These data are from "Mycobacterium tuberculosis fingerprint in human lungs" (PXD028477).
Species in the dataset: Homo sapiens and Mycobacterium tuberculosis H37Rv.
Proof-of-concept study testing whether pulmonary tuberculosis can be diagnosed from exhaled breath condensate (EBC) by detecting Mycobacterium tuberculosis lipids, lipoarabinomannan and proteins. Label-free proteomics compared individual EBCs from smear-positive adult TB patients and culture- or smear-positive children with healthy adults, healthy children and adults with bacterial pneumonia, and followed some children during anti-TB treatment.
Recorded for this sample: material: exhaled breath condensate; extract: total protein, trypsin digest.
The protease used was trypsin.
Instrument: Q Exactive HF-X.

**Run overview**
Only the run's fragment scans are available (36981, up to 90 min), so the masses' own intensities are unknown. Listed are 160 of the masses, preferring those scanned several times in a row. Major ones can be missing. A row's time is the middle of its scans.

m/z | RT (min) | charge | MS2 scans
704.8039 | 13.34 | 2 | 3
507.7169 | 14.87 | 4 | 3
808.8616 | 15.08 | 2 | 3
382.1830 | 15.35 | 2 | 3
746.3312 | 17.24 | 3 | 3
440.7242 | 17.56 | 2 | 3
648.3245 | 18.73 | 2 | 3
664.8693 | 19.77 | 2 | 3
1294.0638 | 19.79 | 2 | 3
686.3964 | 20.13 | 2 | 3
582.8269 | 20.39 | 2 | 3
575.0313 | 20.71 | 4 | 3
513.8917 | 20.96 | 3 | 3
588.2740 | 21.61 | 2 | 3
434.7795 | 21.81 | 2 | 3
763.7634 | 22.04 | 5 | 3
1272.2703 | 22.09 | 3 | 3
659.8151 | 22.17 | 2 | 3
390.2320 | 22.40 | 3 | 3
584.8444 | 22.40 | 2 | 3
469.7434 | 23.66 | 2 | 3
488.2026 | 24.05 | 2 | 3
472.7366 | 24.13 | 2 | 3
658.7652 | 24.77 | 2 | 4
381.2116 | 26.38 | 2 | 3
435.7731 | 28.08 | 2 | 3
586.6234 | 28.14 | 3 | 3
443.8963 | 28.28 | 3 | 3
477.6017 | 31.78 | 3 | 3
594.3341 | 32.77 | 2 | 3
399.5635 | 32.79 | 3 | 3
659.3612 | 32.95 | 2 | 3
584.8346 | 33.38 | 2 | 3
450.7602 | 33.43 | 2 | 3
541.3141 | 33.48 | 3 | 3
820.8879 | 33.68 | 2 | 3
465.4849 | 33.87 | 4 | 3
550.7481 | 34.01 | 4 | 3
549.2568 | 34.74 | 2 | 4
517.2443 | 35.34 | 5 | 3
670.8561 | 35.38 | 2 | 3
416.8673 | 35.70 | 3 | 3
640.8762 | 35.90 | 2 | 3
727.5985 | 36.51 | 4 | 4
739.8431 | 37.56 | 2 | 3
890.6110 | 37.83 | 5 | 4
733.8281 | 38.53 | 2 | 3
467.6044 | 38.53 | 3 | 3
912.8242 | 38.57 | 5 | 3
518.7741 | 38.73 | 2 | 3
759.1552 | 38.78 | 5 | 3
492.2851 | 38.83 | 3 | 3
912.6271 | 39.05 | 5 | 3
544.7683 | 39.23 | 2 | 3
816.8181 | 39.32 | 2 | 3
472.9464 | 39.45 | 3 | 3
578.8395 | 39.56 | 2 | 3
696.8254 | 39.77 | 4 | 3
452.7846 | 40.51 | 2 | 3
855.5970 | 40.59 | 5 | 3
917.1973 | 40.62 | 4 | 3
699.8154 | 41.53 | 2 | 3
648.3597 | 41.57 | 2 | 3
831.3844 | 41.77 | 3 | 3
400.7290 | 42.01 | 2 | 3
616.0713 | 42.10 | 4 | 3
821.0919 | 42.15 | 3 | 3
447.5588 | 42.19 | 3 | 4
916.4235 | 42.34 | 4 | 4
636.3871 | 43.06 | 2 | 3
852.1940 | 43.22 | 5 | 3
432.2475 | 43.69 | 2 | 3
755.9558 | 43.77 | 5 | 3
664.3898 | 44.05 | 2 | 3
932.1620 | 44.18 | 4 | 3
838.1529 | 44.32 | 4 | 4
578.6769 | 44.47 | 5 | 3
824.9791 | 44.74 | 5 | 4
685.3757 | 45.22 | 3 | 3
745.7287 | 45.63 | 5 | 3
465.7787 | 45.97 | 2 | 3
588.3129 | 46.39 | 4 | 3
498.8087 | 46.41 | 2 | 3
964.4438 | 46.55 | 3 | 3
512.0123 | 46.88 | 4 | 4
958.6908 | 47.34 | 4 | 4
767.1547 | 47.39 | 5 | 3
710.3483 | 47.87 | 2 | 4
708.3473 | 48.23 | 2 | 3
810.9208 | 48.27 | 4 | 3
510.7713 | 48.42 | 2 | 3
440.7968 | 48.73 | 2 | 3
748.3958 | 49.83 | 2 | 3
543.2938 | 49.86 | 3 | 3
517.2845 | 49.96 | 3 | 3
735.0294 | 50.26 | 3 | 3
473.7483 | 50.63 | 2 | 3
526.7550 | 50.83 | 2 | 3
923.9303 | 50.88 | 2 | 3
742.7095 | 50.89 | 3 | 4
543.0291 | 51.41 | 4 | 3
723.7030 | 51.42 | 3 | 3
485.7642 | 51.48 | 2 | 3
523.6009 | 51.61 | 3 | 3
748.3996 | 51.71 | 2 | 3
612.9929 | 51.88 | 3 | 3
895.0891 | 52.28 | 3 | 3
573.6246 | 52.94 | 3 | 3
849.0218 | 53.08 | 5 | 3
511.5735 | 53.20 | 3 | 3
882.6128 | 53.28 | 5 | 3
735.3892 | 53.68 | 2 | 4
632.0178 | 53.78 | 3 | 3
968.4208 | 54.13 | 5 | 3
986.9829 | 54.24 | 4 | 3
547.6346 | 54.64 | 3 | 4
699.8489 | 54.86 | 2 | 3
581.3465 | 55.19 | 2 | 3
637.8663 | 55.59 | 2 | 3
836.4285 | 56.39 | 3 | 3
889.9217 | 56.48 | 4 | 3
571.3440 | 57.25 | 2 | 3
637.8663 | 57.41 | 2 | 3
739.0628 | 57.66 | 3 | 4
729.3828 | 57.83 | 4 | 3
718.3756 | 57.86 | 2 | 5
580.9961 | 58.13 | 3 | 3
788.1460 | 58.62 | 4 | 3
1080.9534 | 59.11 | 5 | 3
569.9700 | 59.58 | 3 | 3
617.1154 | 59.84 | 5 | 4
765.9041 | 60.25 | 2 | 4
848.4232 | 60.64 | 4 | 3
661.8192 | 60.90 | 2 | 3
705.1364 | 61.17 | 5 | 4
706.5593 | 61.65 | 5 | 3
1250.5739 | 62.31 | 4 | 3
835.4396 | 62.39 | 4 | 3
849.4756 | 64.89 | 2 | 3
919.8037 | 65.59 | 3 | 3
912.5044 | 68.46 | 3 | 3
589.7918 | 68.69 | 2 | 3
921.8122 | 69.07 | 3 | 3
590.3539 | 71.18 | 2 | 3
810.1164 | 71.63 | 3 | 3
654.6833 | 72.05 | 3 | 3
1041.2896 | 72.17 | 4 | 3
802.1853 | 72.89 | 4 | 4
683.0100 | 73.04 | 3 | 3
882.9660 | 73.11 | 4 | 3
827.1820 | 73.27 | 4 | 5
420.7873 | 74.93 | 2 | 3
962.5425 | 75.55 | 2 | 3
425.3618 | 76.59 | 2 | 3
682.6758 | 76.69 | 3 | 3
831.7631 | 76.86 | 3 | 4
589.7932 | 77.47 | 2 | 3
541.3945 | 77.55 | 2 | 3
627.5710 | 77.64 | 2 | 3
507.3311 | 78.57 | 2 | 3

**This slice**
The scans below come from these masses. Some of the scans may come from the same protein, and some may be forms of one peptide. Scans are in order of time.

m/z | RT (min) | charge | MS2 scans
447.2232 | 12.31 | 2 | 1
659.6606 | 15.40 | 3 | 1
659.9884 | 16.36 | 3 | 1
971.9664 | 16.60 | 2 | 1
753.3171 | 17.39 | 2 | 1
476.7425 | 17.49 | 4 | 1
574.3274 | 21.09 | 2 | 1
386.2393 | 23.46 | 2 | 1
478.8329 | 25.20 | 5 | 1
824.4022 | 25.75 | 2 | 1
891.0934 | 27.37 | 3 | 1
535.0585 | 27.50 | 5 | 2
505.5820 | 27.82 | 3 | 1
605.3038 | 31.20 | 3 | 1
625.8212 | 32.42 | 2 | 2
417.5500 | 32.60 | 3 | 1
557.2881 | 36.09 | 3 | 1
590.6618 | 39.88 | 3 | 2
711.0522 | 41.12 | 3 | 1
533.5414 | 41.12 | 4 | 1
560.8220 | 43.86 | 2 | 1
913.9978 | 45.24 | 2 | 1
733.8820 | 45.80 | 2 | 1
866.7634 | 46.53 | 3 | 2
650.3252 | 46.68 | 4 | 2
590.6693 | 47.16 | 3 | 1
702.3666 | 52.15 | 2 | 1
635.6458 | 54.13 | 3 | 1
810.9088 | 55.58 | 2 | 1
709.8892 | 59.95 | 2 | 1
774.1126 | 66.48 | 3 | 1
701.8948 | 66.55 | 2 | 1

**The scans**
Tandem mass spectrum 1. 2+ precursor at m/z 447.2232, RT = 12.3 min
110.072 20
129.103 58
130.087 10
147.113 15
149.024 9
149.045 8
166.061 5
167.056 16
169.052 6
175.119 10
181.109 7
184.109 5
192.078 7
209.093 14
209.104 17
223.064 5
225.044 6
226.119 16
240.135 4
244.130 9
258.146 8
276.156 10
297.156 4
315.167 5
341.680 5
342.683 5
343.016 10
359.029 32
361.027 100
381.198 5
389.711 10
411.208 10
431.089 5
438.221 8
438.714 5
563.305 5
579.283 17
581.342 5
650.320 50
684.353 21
Candidate: DKATCVEK
Match probability: 0.99
Fragment matches:
y1-H2O	129.103
y1-NH3	130.087
y1	147.113
b2-H2O	226.119
b2	244.130
y2-H2O	258.146
y2	276.156
b3-H2O	297.156
b3	315.167
y7-NH3++	381.198
y7++	389.711
precursor-H2O++	438.221
precursor-NH3++	438.714
y5	579.283
y6	650.320

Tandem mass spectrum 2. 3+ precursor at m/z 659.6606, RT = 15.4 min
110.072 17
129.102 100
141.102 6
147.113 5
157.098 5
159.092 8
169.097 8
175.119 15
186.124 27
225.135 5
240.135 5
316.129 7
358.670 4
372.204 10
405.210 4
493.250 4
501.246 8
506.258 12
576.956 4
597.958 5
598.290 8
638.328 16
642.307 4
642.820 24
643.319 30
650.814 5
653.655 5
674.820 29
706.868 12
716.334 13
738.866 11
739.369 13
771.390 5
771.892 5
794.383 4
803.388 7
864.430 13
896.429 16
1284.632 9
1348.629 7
Candidate: GKWEKPFEM(+15.99)K(+57.02)HTTER
Match probability: 0.60
Next best: GKWEKPFE(+57.02)M(+15.99)KHTTER [0.10]
Localization is not certain.
Fragment matches (first sequence):
immonium H	110.072
immonium W	159.092
b2-NH3	169.097
y1	175.119
b2	186.124
internal WE	316.129
b3	372.204
y3	405.210
b4	501.246
y4	506.258
y13+++	597.958
y13+++ isotope	598.290
precursor-CH4SO+++	638.328
y10-CH4SO++	642.820
y5	643.319
precursor-H2O+++	653.655
y10++	674.820
y11-CH4SO++	706.868
y11++	738.866
y11++ isotope	739.369
y12-CH4SO++	771.390
y12-CH4SO++ isotope	771.892
y12-H2O++	794.383
y12++	803.388
y13-CH4SO++	864.430
y13++	896.429
y10-CH4SO	1284.632
y10	1348.629

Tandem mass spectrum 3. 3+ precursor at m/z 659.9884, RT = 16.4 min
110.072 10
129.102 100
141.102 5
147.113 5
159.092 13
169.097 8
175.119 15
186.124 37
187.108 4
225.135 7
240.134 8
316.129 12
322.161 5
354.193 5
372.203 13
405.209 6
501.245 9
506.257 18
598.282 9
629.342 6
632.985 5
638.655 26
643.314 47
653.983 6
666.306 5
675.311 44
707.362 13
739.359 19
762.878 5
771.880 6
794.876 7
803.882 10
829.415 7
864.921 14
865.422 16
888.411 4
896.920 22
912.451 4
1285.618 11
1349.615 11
Candidate: GKWEKPFEM(+15.99)K(+58.01)HTTER
Match probability: 0.70
Next best: GKWEKP(+15.99)FEMK(+58.01)HTTER [0.05]
Localization is not certain.
Fragment matches (first sequence):
immonium H	110.072
immonium W	159.092
b2-NH3	169.097
y1	175.119
b2	186.124
internal WE	316.129
y5++	322.161
b3-H2O	354.193
b3	372.203
y3	405.209
b4	501.245
y4	506.257
y13+++	598.282
b5	629.342
precursor-CH4SO+++	638.655
y5	643.314
precursor-H2O+++	653.983
y10-H2O++	666.306
y10++	675.311
y11-CH4SO++	707.362
y11++	739.359
y12-CH4SO++	771.880
y12-H2O++	794.876
y12++	803.882
y6	829.415
y13-CH4SO++	864.921
y13-CH4SO++ isotope	865.422
y13-NH3++	888.411
y13++	896.920
y7-CH4SO	912.451
y10-CH4SO	1285.618
y10	1349.615

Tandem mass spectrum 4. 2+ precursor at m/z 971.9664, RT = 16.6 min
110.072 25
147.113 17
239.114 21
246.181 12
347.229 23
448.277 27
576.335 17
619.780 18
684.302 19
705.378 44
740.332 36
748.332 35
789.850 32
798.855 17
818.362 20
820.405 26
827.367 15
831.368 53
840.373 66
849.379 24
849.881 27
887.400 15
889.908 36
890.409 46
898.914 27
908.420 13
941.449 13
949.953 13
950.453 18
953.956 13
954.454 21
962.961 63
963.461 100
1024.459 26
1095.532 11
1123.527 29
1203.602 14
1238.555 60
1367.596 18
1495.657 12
Candidate: HTTERDFHVDEQTTVK
Match probability: 0.99
Fragment matches:
immonium H	110.072
y1	147.113
b2	239.114
y2	246.181
y3	347.229
y4	448.277
y5	576.335
b10++	619.780
b11++	684.302
y6	705.378
b6	740.332
b12++	748.332
b13-H2O++	789.850
b13++	798.855
y7	820.405
b14-H2O++	840.373
b14++	849.379
b14++ isotope	849.881
b7	887.400
b15-H2O++	889.908
b15-H2O++ isotope	890.409
b15++	898.914
precursor-H2O++	962.961
precursor-NH3++	963.461
b8	1024.459
a9	1095.532
b9	1123.527
y10	1203.602
b10	1238.555
b11	1367.596
b12	1495.657

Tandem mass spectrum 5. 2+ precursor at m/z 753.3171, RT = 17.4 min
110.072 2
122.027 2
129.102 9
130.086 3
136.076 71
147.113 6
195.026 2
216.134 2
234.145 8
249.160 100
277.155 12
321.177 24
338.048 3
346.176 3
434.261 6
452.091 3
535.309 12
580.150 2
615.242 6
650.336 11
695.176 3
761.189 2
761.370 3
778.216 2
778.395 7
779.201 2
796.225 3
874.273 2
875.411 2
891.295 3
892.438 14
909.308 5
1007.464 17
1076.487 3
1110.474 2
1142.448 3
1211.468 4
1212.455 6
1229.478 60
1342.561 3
Candidate: YIC(+119.00)DNQDTISSK
Match probability: 0.90
Fragment matches:
y1-H2O	129.102
y1-NH3	130.086
immonium Y	136.076
y1	147.113
y2-H2O	216.134
y2	234.145
a2	249.160
b2	277.155
y3	321.177
internal C(+119.00)D	338.048
y4	434.261
internal C(+119.00)DN	452.091
y5	535.309
internal C(+119.00)DNQ	580.150
y10++	615.242
y6	650.336
y7-NH3	761.370
y7	778.395
y8-NH3	875.411
y8	892.438
y9	1007.464
y10-H2O	1211.468
y10-NH3	1212.455
y10	1229.478
y11	1342.561

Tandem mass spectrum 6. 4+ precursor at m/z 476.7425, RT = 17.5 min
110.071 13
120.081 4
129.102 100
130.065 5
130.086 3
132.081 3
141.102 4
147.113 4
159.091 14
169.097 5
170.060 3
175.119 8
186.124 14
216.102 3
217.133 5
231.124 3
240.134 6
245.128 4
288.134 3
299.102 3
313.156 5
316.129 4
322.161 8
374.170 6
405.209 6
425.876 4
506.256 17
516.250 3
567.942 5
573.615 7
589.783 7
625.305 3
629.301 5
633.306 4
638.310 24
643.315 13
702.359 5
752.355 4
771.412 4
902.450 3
Candidate: GKWEKPFEMKHTTER
Match probability: 0.99
Fragment matches:
immonium H	110.071
immonium F	120.081
immonium W	159.091
b2-NH3	169.097
y1	175.119
b2	186.124
internal PF-CO	217.133
internal PF	245.128
internal WE-CO	288.134
y5-H2O++	313.156
internal WE	316.129
y5++	322.161
internal PFE	374.170
y3	405.209
y10+++	425.876
y4	506.256
y8++	516.250
y13+++	573.615
y9++	589.783
y5-H2O	625.305
y10-H2O++	629.301
internal PFEMK	633.306
y10++	638.310
y5	643.315
y11++	702.359
y6	771.412
y7	902.450

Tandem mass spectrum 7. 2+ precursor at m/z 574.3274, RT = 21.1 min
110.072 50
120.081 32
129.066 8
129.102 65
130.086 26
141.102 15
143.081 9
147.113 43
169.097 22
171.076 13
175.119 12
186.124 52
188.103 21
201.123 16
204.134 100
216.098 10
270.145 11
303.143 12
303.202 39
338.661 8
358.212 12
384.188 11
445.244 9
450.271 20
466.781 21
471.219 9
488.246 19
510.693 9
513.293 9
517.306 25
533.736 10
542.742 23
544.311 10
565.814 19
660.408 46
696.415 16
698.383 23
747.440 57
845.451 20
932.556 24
Candidate: NTK(+57.02)SPLFVGK
Match probability: 0.90
Fragment matches:
immonium F	120.081
y1-H2O	129.102
y1-NH3	130.086
y1	147.113
y2-H2O	186.124
a2	188.103
y2	204.134
b2	216.098
y3	303.202
internal PLF	358.212
b3-NH3	384.188
internal SPLF	445.244
y4	450.271
y8++	466.781
b4-NH3	471.219
b4	488.246
y9++	517.306
precursor-NH3++	565.814
y6	660.408
b6	698.383
y7	747.440
b7	845.451
y8	932.556

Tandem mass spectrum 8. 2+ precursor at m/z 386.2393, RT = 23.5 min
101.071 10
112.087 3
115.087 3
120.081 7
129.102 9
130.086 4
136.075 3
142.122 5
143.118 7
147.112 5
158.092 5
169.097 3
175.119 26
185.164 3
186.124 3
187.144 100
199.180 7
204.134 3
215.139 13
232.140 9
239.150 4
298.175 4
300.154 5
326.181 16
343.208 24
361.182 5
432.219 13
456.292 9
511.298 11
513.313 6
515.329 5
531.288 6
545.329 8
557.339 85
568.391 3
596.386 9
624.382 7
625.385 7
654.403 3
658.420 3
Candidate: TITIPAR
Match probability: 0.95
Fragment matches:
immonium R-NH3	112.087
y1-NH3	158.092
internal PA	169.097
y1	175.119
a2	187.144
b2	215.139
b3-H2O	298.175
y3-NH3	326.181
y3	343.208
y4	456.292
y5	557.339

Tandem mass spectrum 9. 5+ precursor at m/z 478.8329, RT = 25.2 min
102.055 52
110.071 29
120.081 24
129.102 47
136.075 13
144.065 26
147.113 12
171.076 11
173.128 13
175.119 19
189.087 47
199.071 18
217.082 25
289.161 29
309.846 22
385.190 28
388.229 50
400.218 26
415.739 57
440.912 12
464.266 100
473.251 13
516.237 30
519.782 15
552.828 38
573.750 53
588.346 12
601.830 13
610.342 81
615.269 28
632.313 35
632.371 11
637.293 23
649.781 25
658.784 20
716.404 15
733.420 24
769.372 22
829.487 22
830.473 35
Candidate: NRDFVHFDDTSEPPTETVRK
Match probability: 0.90
Fragment matches:
immonium E	102.055
immonium H	110.071
immonium F	120.081
y1-H2O	129.102
y1	147.113
internal TS-H2O	171.076
internal TS	189.087
internal DT-H2O	199.071
internal DT	217.082
y8+++	309.846
b6++	385.190
y7++	415.739
y8++	464.266
b8++	516.237
y9-H2O++	519.782
b9++	573.750
b10-H2O++	615.269
b5	632.313
y5	632.371
b11-H2O++	658.784
y6	733.420
b6	769.372
y7	830.473

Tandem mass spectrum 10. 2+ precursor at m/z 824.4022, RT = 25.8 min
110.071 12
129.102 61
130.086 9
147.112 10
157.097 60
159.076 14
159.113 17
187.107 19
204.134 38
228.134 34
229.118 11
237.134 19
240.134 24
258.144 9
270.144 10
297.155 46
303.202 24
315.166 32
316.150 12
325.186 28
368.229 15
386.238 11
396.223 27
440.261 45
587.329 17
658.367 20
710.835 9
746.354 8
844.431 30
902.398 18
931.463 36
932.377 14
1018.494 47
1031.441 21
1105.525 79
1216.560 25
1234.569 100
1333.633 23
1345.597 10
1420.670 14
Candidate: GVASVESSSGEAFHVGK
Match probability: 0.99
Fragment matches:
immonium H	110.071
a2	129.102
y1-NH3	130.086
y1	147.112
b2	157.097
internal AS	159.076
y2-NH3	187.107
y2	204.134
b3	228.134
internal VE	229.118
internal HV	237.134
internal VAS-H2O	240.134
internal VAS	258.144
b4-H2O	297.155
y3	303.202
b4	315.166
internal SVE	316.150
b5-H2O	396.223
y4	440.261
y5	587.329
y6	658.367
y14++	710.835
y15++	746.354
y8	844.431
y9	931.463
y10	1018.494
y11	1105.525
y12-H2O	1216.560
y12	1234.569
y13	1333.633
b14	1345.597
y14	1420.670

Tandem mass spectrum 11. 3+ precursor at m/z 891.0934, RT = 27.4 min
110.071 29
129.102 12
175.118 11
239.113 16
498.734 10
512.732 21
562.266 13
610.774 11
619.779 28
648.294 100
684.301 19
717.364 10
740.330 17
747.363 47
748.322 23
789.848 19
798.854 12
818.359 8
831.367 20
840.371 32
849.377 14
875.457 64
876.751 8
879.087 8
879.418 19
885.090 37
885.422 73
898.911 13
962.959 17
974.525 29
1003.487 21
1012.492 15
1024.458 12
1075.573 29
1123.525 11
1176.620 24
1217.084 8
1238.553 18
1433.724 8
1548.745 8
Relative to scan 4, this peptide measures about 728.34 Da heavier. Recurring here: scan 4's b8, b9, b10, b10++, b11++, b13++, b14++ and b15++. Shifted by that mass: that scan's y1 to 875.457 (y7 here), y2 to 974.525 (y8 here), y3 to 1075.573 (y9 here), y4 to 1176.620 (y10 here), y6 to 1433.724 (y12 here).
Candidate: HTTERDFHVDEQTTVKVPMMNR
Match probability: 0.99
Fragment matches:
immonium H	110.071
y1	175.118
b2	239.113
b8++	512.732
b9++	562.266
b10-H2O++	610.774
b10++	619.779
y5	648.294
b11++	684.301
y12++	717.364
b6	740.330
y6	747.363
b13-H2O++	789.848
b13++	798.854
b14-H2O++	840.371
b14++	849.377
y7	875.457
precursor-H2O+++	885.090
precursor-NH3+++	885.422
b15++	898.911
b16++	962.959
y8	974.525
b17-H2O++	1003.487
b17++	1012.492
b8	1024.458
y9	1075.573
b9	1123.525
y10	1176.620
y20++	1217.084
b10	1238.553
y12	1433.724
y13	1548.745

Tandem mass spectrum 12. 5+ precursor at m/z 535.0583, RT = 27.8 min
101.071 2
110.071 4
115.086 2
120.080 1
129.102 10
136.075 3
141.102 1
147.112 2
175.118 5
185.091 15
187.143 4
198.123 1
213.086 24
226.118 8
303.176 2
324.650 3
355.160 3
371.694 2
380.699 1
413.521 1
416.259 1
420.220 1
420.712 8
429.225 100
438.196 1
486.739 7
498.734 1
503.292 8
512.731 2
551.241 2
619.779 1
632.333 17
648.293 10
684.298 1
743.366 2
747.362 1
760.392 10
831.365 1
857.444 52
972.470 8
Same neutral mass as scan 11, in a different charge state and at about the same time. Recurring here: scan 11's b8++, b10++, b11++, y1, y5 and y6.
Candidate: HTTERDFHVDEQTTVKVPMMNR
Match probability: 0.90
Fragment matches:
immonium Q	101.071
immonium H	110.071
immonium F	120.080
y1	175.118
y5++	324.650
b10+++	413.521
b8++	512.731
y4	551.241
b10++	619.779
y5	648.293
b11++	684.298
y6	747.362

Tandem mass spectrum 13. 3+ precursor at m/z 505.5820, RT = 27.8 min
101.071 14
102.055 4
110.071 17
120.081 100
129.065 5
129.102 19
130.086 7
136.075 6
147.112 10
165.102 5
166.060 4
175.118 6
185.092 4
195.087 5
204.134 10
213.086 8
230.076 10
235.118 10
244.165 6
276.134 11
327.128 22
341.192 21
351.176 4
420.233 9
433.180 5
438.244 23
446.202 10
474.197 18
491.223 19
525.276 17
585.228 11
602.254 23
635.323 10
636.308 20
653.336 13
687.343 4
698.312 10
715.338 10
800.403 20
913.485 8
Candidate: PDNFQLFQSPHGK
Match probability: 0.99
Fragment matches:
immonium Q	101.071
immonium H	110.071
immonium F	120.081
y1-H2O	129.102
y1-NH3	130.086
y1	147.112
a2	185.092
internal HG	195.087
y2	204.134
b2	213.086
internal DN	230.076
internal PH	235.118
internal FQ	276.134
b3	327.128
y3	341.192
y4-H2O	420.233
y4	438.244
a4	446.202
b4	474.197
y5	525.276
b5-NH3	585.228
b5	602.254
y6-H2O	635.323
y6-NH3	636.308
y6	653.336
a6	687.343
b6-NH3	698.312
b6	715.338
y7	800.403
y8	913.485

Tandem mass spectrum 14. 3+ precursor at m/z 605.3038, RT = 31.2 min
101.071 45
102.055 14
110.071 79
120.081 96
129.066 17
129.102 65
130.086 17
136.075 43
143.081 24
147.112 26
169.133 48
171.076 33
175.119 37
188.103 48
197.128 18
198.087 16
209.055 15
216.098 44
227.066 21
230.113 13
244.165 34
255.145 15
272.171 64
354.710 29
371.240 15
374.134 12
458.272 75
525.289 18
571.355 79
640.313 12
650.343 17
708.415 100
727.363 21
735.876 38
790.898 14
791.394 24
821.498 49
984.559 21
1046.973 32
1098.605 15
Candidate: NTQGNSNNYLHLSVPR
Match probability: 0.99
Fragment matches:
immonium Q	101.071
immonium H	110.071
immonium Y	136.075
internal VP-CO	169.133
y1	175.119
a2	188.103
internal VP	197.128
b2-H2O	198.087
b2	216.098
internal TQ	230.113
y2-NH3	255.145
y2	272.171
y6++	354.710
y3	371.240
y4	458.272
y5	571.355
y11++	650.343
y6	708.415
y13-NH3++	727.363
y13++	735.876
y14-H2O++	790.898
y14-NH3++	791.394
y7	821.498
y8	984.559
y9	1098.605

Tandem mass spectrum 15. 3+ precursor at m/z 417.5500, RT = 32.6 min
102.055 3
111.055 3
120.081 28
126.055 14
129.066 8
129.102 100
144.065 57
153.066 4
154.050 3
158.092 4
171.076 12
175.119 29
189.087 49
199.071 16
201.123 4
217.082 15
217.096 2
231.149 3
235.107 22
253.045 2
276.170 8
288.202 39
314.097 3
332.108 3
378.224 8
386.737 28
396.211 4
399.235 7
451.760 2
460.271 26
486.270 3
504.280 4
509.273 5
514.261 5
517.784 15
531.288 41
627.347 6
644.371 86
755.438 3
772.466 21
Candidate: DTDFKLNELR
Match probability: 0.99
Fragment matches:
immonium E	102.055
immonium F	120.081
y1-NH3	158.092
y1	175.119
a2	189.087
b2-H2O	199.071
b2	217.082
internal FK	276.170
y2	288.202
b3-H2O	314.097
b3	332.108
y6-NH3++	378.224
y6++	386.737
y3-H2O	399.235
y7-NH3++	451.760
y7++	460.271
internal DFKL	504.280
y8-NH3++	509.273
y4-NH3	514.261
y8++	517.784
y4	531.288
y5-NH3	627.347
y5	644.371
y6-NH3	755.438
y6	772.466

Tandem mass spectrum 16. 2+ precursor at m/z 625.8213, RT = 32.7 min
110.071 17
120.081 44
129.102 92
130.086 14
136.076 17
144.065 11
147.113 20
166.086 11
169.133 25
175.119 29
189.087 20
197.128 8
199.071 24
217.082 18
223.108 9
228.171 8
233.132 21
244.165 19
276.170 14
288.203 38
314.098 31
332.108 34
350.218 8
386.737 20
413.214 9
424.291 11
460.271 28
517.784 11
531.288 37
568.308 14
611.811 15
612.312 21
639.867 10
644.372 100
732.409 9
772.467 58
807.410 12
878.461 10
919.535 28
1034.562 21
The same neutral mass as scan 15, at another charge and at about the same time. The peaks in common include that scan's y1, y2, y4, y5, y6, y6++, y7++ and y8++.
Candidate: DTDFKLNELR
Match probability: 0.99
Fragment matches:
immonium F	120.081
y1	175.119
a2	189.087
b2-H2O	199.071
b2	217.082
internal FK	276.170
y2	288.203
b3-H2O	314.098
b3	332.108
y6++	386.737
y7++	460.271
y8++	517.784
y4	531.288
y9++	568.308
y5	644.372
y6	772.467
y7	919.535
y8	1034.562

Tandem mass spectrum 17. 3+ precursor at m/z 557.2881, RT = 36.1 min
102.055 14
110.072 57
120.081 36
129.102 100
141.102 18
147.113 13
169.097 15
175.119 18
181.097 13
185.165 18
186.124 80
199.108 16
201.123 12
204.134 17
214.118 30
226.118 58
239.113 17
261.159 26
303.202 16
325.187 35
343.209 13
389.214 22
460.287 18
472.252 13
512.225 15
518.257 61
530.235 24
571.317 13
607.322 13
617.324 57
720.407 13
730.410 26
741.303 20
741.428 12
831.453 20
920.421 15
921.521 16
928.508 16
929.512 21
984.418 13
Candidate: NVIFVIDKSGSM(+15.99)MGR
Match probability: 0.50
Next best: NVIFVIDKSGSMM(+15.99)GR [0.35]
Localization is not certain.
Fragment matches (first sequence):
immonium F	120.081
y1	175.119
a2	186.124
b2	214.118
y7	741.303
y9-CH4SO	920.421
y9	984.418

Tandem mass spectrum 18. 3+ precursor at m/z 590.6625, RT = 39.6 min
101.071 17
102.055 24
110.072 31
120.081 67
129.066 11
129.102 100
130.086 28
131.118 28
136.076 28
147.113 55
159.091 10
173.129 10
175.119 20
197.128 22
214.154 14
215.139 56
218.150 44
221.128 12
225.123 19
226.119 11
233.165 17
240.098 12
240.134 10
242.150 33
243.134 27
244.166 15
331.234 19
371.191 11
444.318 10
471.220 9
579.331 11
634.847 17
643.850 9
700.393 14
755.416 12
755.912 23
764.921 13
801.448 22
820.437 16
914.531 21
Candidate: LQQ(+0.98)LEDKLNNELLAK
Match probability: 0.90
Next best: LQQLEDKLNNELLAK isolated at M+1 [0.05]
Deamidation and a 13C precursor both add about 1 Da.
Fragment matches (first sequence):
immonium Q	101.071
immonium E	102.055
y1-H2O	129.102
y1-NH3	130.086
y1	147.113
a2	214.154
internal Q(+0.98)L-CO	215.139
y2	218.150
b2-NH3	225.123
b2	242.150
internal Q(+0.98)L	243.134
y3	331.234
b3	371.191
y4	444.318
internal LNNE	471.220
y10++	579.331
y11-H2O++	634.847
y11++	643.850
y12++	700.393
y13-H2O++	755.912
y13++	764.921
y7	801.448
y14-NH3++	820.437
y8	914.531

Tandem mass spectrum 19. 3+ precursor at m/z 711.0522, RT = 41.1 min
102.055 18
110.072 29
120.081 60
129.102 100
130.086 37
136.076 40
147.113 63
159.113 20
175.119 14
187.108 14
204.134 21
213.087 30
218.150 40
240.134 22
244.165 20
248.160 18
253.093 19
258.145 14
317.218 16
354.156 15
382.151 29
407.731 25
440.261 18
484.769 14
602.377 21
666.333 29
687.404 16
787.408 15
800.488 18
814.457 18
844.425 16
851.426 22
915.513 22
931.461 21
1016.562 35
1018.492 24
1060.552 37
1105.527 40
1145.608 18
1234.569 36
Candidate: LRGKFPDATETDLQELVAK
Match probability: 0.99
Fragment matches:
immonium E	102.055
immonium F	120.081
y1-H2O	129.102
y1-NH3	130.086
y1	147.113
y3++	159.113
internal PD	213.087
y2	218.150
y3	317.218
b7++	407.731
b9-H2O++	484.769
b5	602.377
b12++	666.333
y6	687.404
y7	800.488
b7	814.457
b15++	851.426
y8	915.513
y9	1016.562
y10	1145.608

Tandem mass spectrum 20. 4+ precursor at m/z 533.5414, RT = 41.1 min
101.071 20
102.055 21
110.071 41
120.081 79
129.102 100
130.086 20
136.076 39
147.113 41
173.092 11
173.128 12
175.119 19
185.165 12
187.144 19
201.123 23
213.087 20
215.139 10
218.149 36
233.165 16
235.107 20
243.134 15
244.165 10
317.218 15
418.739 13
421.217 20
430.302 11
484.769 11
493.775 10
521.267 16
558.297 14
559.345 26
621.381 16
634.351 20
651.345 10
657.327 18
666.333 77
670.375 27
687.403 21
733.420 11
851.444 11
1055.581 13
Same neutral mass as scan 19, at another charge and at about the same time. Shared peaks include that scan's b12++, y1, y2, y3 and y6.
Candidate: LRGKFPDATETDLQELVAK
Match probability: 0.99
Fragment matches:
immonium Q	101.071
immonium E	102.055
immonium F	120.081
y1-H2O	129.102
y1-NH3	130.086
y1	147.113
internal AT	173.092
y2-NH3	201.123
internal PD	213.087
internal EL-CO	215.139
y2	218.149
internal EL	243.134
y3	317.218
y4	430.302
b9-H2O++	484.769
b9++	493.775
b10++	558.297
y5	559.345
b12-H2O++	657.327
b12++	666.333
y6-NH3	670.375
y6	687.403

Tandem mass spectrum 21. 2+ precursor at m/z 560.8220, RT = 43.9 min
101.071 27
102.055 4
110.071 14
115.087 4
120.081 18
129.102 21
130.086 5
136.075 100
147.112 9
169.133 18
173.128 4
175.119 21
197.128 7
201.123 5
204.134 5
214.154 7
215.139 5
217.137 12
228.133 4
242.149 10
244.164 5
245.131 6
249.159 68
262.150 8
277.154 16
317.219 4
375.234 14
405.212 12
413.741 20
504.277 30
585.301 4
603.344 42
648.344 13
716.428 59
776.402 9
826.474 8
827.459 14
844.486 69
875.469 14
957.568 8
Candidate: YLQLVEISR
Match probability: 0.99
Fragment matches:
immonium Q	101.071
immonium E	102.055
immonium Y	136.075
internal IS-CO	173.128
y1	175.119
internal IS	201.123
internal LQ-CO	214.154
internal LQ	242.149
a2	249.159
y2	262.150
b2	277.154
y3	375.234
b3	405.212
y7-H2O++	413.741
y4	504.277
y5	603.344
y6	716.428
y7-H2O	826.474
y7-NH3	827.459
y7	844.486
y8	957.568

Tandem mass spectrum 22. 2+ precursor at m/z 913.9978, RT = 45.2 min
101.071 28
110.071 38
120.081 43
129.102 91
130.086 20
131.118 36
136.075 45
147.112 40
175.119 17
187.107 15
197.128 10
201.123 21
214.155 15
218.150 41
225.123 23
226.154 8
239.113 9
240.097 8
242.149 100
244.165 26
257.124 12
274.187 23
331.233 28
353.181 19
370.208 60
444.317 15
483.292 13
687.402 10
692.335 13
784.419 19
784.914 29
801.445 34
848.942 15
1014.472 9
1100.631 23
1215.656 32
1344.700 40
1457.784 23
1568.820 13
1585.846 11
Compared with scan 18, the neutral mass is about 57.02 Da heavier. Recurring here: scan 18's b2, y1, y2, y3, y4 and y7.
Candidate: LQQLEDK(+58.01)LNNELLAK
Match probability: 0.75
Fragment matches:
immonium Q	101.071
y1-H2O	129.102
y1-NH3	130.086
y1	147.112
y2-NH3	201.123
a2	214.155
y2	218.150
b2-NH3	225.123
b2	242.149
internal QQ	257.124
y3	331.233
b3-NH3	353.181
b3	370.208
y4	444.317
b4	483.292
y6	687.402
b11++	692.335
y7-NH3	784.419
y13-NH3++	784.914
y7	801.445
y14-NH3++	848.942
y9	1100.631
y10	1215.656
y11	1344.700
y12	1457.784
y13-NH3	1568.820
y13	1585.846

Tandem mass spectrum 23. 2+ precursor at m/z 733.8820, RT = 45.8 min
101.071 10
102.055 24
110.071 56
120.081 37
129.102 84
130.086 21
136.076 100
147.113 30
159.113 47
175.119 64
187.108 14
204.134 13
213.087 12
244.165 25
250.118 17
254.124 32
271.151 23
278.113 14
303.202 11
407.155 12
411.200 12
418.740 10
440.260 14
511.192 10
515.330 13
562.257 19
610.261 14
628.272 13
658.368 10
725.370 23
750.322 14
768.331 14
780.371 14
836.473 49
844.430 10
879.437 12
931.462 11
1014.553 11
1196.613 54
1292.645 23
Candidate: NRPFLC(+57.02)ILYDR
Match probability: 0.50
Fragment matches:
immonium F	120.081
immonium Y	136.076
y1	175.119
b2-NH3	254.124
b2	271.151
y6-H2O++	411.200
precursor-NH3++	725.370
b8	1014.553
y9	1196.613
b10	1292.645

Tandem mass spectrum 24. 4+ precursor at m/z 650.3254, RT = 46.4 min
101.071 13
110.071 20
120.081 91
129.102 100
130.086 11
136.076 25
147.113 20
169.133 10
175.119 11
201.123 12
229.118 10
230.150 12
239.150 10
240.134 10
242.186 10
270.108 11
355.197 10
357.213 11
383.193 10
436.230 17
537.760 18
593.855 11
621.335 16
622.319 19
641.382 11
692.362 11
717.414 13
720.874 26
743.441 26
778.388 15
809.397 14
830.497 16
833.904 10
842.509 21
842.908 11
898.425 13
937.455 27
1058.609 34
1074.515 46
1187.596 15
Candidate: QKPDGIFQEDGPVIHQEMIGGFR
Match probability: 0.90
Fragment matches:
a1	101.071
immonium H	110.071
b2-H2O++	120.081
y1	175.119
b2-H2O	239.150
b2-NH3	240.134
internal PDG	270.108
internal PDGI	383.193
y4	436.230
y9++	537.760
b6-H2O	621.335
b6-NH3	622.319
y12++	692.362
y13++	720.874
y14++	778.388
y7	809.397
y15-H2O++	833.904
y15++	842.908
y16-NH3++	898.425
y8	937.455
y9	1074.515
y10	1187.596

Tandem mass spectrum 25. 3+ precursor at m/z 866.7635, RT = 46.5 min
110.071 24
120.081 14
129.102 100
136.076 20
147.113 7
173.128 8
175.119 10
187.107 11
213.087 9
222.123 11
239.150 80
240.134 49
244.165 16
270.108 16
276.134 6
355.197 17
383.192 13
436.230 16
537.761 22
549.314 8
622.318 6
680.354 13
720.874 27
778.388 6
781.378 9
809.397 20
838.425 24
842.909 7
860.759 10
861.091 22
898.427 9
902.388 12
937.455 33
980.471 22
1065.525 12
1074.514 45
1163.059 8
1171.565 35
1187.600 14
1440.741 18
Same neutral mass as scan 24, at another charge and at about the same time. The peaks in common include scan 24's y7, y8, y9, y9++, y10, y13++, y14++ and y15++.
Candidate: QKPDGIFQEDGPVIHQEMIGGFR
Match probability: 0.99
Fragment matches:
immonium H	110.071
b2-H2O++	120.081
y1	175.119
internal PD	213.087
b2-H2O	239.150
b2-NH3	240.134
internal PDG	270.108
internal FQ	276.134
internal PDGI	383.192
y4	436.230
y9++	537.761
y5	549.314
b6-NH3	622.318
y6	680.354
y13++	720.874
y14++	778.388
y21+++	781.378
y7	809.397
y15++	842.909
precursor-H2O+++	860.759
precursor-NH3+++	861.091
y16-NH3++	898.427
y8	937.455
y17++	980.471
y19++	1065.525
y9	1074.514
y21-NH3++	1163.059
y21++	1171.565
y10	1187.600
y13	1440.741

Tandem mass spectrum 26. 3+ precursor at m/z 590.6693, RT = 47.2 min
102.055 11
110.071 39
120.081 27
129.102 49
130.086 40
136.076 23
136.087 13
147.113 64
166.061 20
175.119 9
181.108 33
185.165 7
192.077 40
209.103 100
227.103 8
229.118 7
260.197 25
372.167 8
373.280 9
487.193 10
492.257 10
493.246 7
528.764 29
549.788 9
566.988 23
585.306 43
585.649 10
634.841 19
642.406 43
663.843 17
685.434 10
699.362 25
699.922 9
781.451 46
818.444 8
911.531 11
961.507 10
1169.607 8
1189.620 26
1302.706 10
Candidate: DEEEQILAKIVELLK
Match probability: 0.90
Fragment matches:
immonium E	102.055
y1-H2O	129.102
y1-NH3	130.086
y1	147.113
y2	260.197
y3	373.280
b9++	528.764
b10++	585.306
b11++	634.841
b12++	699.362
b10	1169.607

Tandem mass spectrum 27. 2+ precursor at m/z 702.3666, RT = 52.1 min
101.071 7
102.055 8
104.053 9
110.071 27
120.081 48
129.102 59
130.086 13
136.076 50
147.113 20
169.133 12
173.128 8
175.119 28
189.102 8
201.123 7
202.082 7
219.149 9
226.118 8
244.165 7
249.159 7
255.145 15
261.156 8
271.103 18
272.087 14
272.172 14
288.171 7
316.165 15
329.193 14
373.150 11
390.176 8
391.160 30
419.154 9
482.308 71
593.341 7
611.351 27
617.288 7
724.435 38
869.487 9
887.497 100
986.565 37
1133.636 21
Candidate: SNS(-18.01)FVYLEPLPR
Match probability: 0.85
Next best: S(-18.01)NSFVYLEPLPR [0.05]
Localization is not certain.
Fragment matches (first sequence):
immonium E	102.055
immonium F	120.081
immonium Y	136.076
y1	175.119
b2	202.082
y2-NH3	255.145
b3	271.103
y2	272.172
internal S(-18.01)FV	316.165
y4	482.308
y5-H2O	593.341
y5	611.351
y6	724.435
y7-H2O	869.487
y7	887.497
y8	986.565
y9	1133.636

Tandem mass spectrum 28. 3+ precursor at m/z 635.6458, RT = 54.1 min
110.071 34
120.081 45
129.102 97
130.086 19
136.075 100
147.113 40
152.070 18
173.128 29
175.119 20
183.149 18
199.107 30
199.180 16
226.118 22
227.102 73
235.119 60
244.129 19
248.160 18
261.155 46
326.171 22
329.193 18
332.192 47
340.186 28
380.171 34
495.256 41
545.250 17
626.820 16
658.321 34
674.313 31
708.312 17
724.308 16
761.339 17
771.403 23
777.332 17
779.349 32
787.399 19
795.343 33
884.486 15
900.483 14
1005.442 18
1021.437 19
Candidate: unassigned

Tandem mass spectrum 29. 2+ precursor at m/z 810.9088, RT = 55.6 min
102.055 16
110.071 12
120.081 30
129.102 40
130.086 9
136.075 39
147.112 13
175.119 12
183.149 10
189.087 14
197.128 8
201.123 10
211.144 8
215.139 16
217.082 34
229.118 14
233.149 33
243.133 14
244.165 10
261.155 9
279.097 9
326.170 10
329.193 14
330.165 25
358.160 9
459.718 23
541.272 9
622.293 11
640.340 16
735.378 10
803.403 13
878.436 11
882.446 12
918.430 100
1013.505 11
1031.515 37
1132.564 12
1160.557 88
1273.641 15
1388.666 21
Candidate: RPTGEVYDIEIDTL
Match probability: 0.99
Fragment matches:
immonium E	102.055
immonium Y	136.075
internal DT-CO	189.087
internal EV-CO	201.123
y2-H2O	215.139
internal DT	217.082
internal EV	229.118
y2	233.149
internal IE	243.133
internal YD	279.097
y3-H2O	330.165
internal DIE	358.160
b8++	459.718
b5	541.272
b6	640.340
b7	803.403
b8	918.430
b9-H2O	1013.505
b9	1031.515
a10	1132.564
b10	1160.557
b11	1273.641
b12	1388.666

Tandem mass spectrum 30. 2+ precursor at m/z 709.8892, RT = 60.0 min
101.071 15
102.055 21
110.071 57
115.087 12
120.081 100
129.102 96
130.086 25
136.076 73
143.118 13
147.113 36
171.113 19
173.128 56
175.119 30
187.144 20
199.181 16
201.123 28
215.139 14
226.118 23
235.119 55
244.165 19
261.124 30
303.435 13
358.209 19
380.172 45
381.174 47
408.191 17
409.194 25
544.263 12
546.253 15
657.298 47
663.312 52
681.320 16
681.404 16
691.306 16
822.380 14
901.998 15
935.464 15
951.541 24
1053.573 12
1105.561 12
Candidate: VTIGLLFW(+15.99)DGPGK
Match probability: 0.70
Fragment matches:
immonium F	120.081
y1-H2O	129.102
y1-NH3	130.086
y1	147.113
a2	173.128
b2	201.123
y4	358.209
y6-H2O	657.298
y7	822.380
y8	935.464
y10	1105.561

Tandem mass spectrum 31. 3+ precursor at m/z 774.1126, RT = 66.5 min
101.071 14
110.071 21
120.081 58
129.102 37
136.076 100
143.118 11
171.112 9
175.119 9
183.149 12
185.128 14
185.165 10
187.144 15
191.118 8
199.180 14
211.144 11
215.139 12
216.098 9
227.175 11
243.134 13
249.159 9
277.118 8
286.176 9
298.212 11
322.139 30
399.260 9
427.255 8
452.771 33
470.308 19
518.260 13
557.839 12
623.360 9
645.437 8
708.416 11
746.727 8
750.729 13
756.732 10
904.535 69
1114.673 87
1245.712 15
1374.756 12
Candidate: SAYITIALLEMPLPVTHPVVR
Match probability: 0.90
Fragment matches:
immonium H	110.071
immonium Y	136.076
y1	175.119
internal PL-CO	183.149
internal IA	185.128
internal IT-CO	187.144
internal LL-CO	199.180
internal PL	211.144
internal IT	215.139
internal LL	227.175
internal LE	243.134
internal TIA	286.176
internal IAL	298.212
b3	322.139
internal ITIA	399.260
internal ALLE	427.255
y8++	452.771
y4	470.308
b5-H2O	518.260
y10++	557.839
y11++	623.360
y6	708.416
y8	904.535
y10	1114.673
y11	1245.712
y12	1374.756

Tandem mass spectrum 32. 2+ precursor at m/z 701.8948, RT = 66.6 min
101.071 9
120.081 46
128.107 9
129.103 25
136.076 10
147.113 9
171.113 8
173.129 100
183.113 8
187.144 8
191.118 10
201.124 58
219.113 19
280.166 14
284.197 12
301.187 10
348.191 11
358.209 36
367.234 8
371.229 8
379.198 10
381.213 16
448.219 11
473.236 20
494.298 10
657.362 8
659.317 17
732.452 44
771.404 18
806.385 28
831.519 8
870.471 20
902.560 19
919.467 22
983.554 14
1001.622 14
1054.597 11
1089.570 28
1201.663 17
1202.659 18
Candidate: VTIGLLFWDGPGK
Match probability: 0.90
Fragment matches:
immonium F	120.081
y1-H2O	129.103
y1	147.113
internal IG	171.113
a2	173.129
b2-H2O	183.113
b2	201.124
internal IGL	284.197
y3	301.187
y4	358.209
b4	371.229
y5	473.236
y6	659.317
y7	806.385
y8	919.467
y10	1089.570
y11	1202.659

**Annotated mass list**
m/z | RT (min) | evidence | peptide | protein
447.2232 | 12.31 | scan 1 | DKATCVEK | -
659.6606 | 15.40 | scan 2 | GKWEKPFEM(+15.99)K(+57.02)HTTER (uncertain) | -
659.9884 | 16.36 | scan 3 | GKWEKPFEM(+15.99)K(+58.01)HTTER (uncertain) | -
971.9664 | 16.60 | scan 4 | HTTERDFHVDEQTTVK | -
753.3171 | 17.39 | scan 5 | YIC(+119.00)DNQDTISSK | -
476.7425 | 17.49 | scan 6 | GKWEKPFEMKHTTER | -
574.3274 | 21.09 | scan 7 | NTK(+57.02)SPLFVGK | -
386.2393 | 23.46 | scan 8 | TITIPAR | -
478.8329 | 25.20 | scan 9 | NRDFVHFDDTSEPPTETVRK | -
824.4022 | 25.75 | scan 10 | GVASVESSSGEAFHVGK | -
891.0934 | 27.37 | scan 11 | HTTERDFHVDEQTTVKVPMMNR | -
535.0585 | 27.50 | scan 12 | HTTERDFHVDEQTTVKVPMMNR | -
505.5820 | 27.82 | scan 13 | PDNFQLFQSPHGK | -
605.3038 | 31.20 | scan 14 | NTQGNSNNYLHLSVPR | -
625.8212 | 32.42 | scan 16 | DTDFKLNELR | -
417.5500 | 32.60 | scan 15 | DTDFKLNELR | -
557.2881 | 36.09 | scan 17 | NVIFVIDKSGSM(+15.99)MGR (site uncertain) | -
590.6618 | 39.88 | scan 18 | LQQ(+0.98)LEDKLNNELLAK | -
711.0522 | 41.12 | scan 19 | LRGKFPDATETDLQELVAK | -
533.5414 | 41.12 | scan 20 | LRGKFPDATETDLQELVAK | -
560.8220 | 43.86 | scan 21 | YLQLVEISR | -
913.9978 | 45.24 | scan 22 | LQQLEDK(+58.01)LNNELLAK (uncertain) | -
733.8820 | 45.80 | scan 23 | NRPFLC(+57.02)ILYDR (uncertain) | -
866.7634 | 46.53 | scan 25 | QKPDGIFQEDGPVIHQEMIGGFR | -
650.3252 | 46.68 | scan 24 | QKPDGIFQEDGPVIHQEMIGGFR | -
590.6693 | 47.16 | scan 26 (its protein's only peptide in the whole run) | DEEEQILAKIVELLK | BCL2L14 (rests on one peptide)
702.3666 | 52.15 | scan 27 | SNS(-18.01)FVYLEPLPR (site uncertain) | -
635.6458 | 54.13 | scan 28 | unassigned | -
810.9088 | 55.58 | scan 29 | RPTGEVYDIEIDTL | -
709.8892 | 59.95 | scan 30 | VTIGLLFW(+15.99)DGPGK (uncertain) | -
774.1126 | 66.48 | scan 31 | SAYITIALLEMPLPVTHPVVR | -
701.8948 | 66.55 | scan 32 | VTIGLLFWDGPGK | -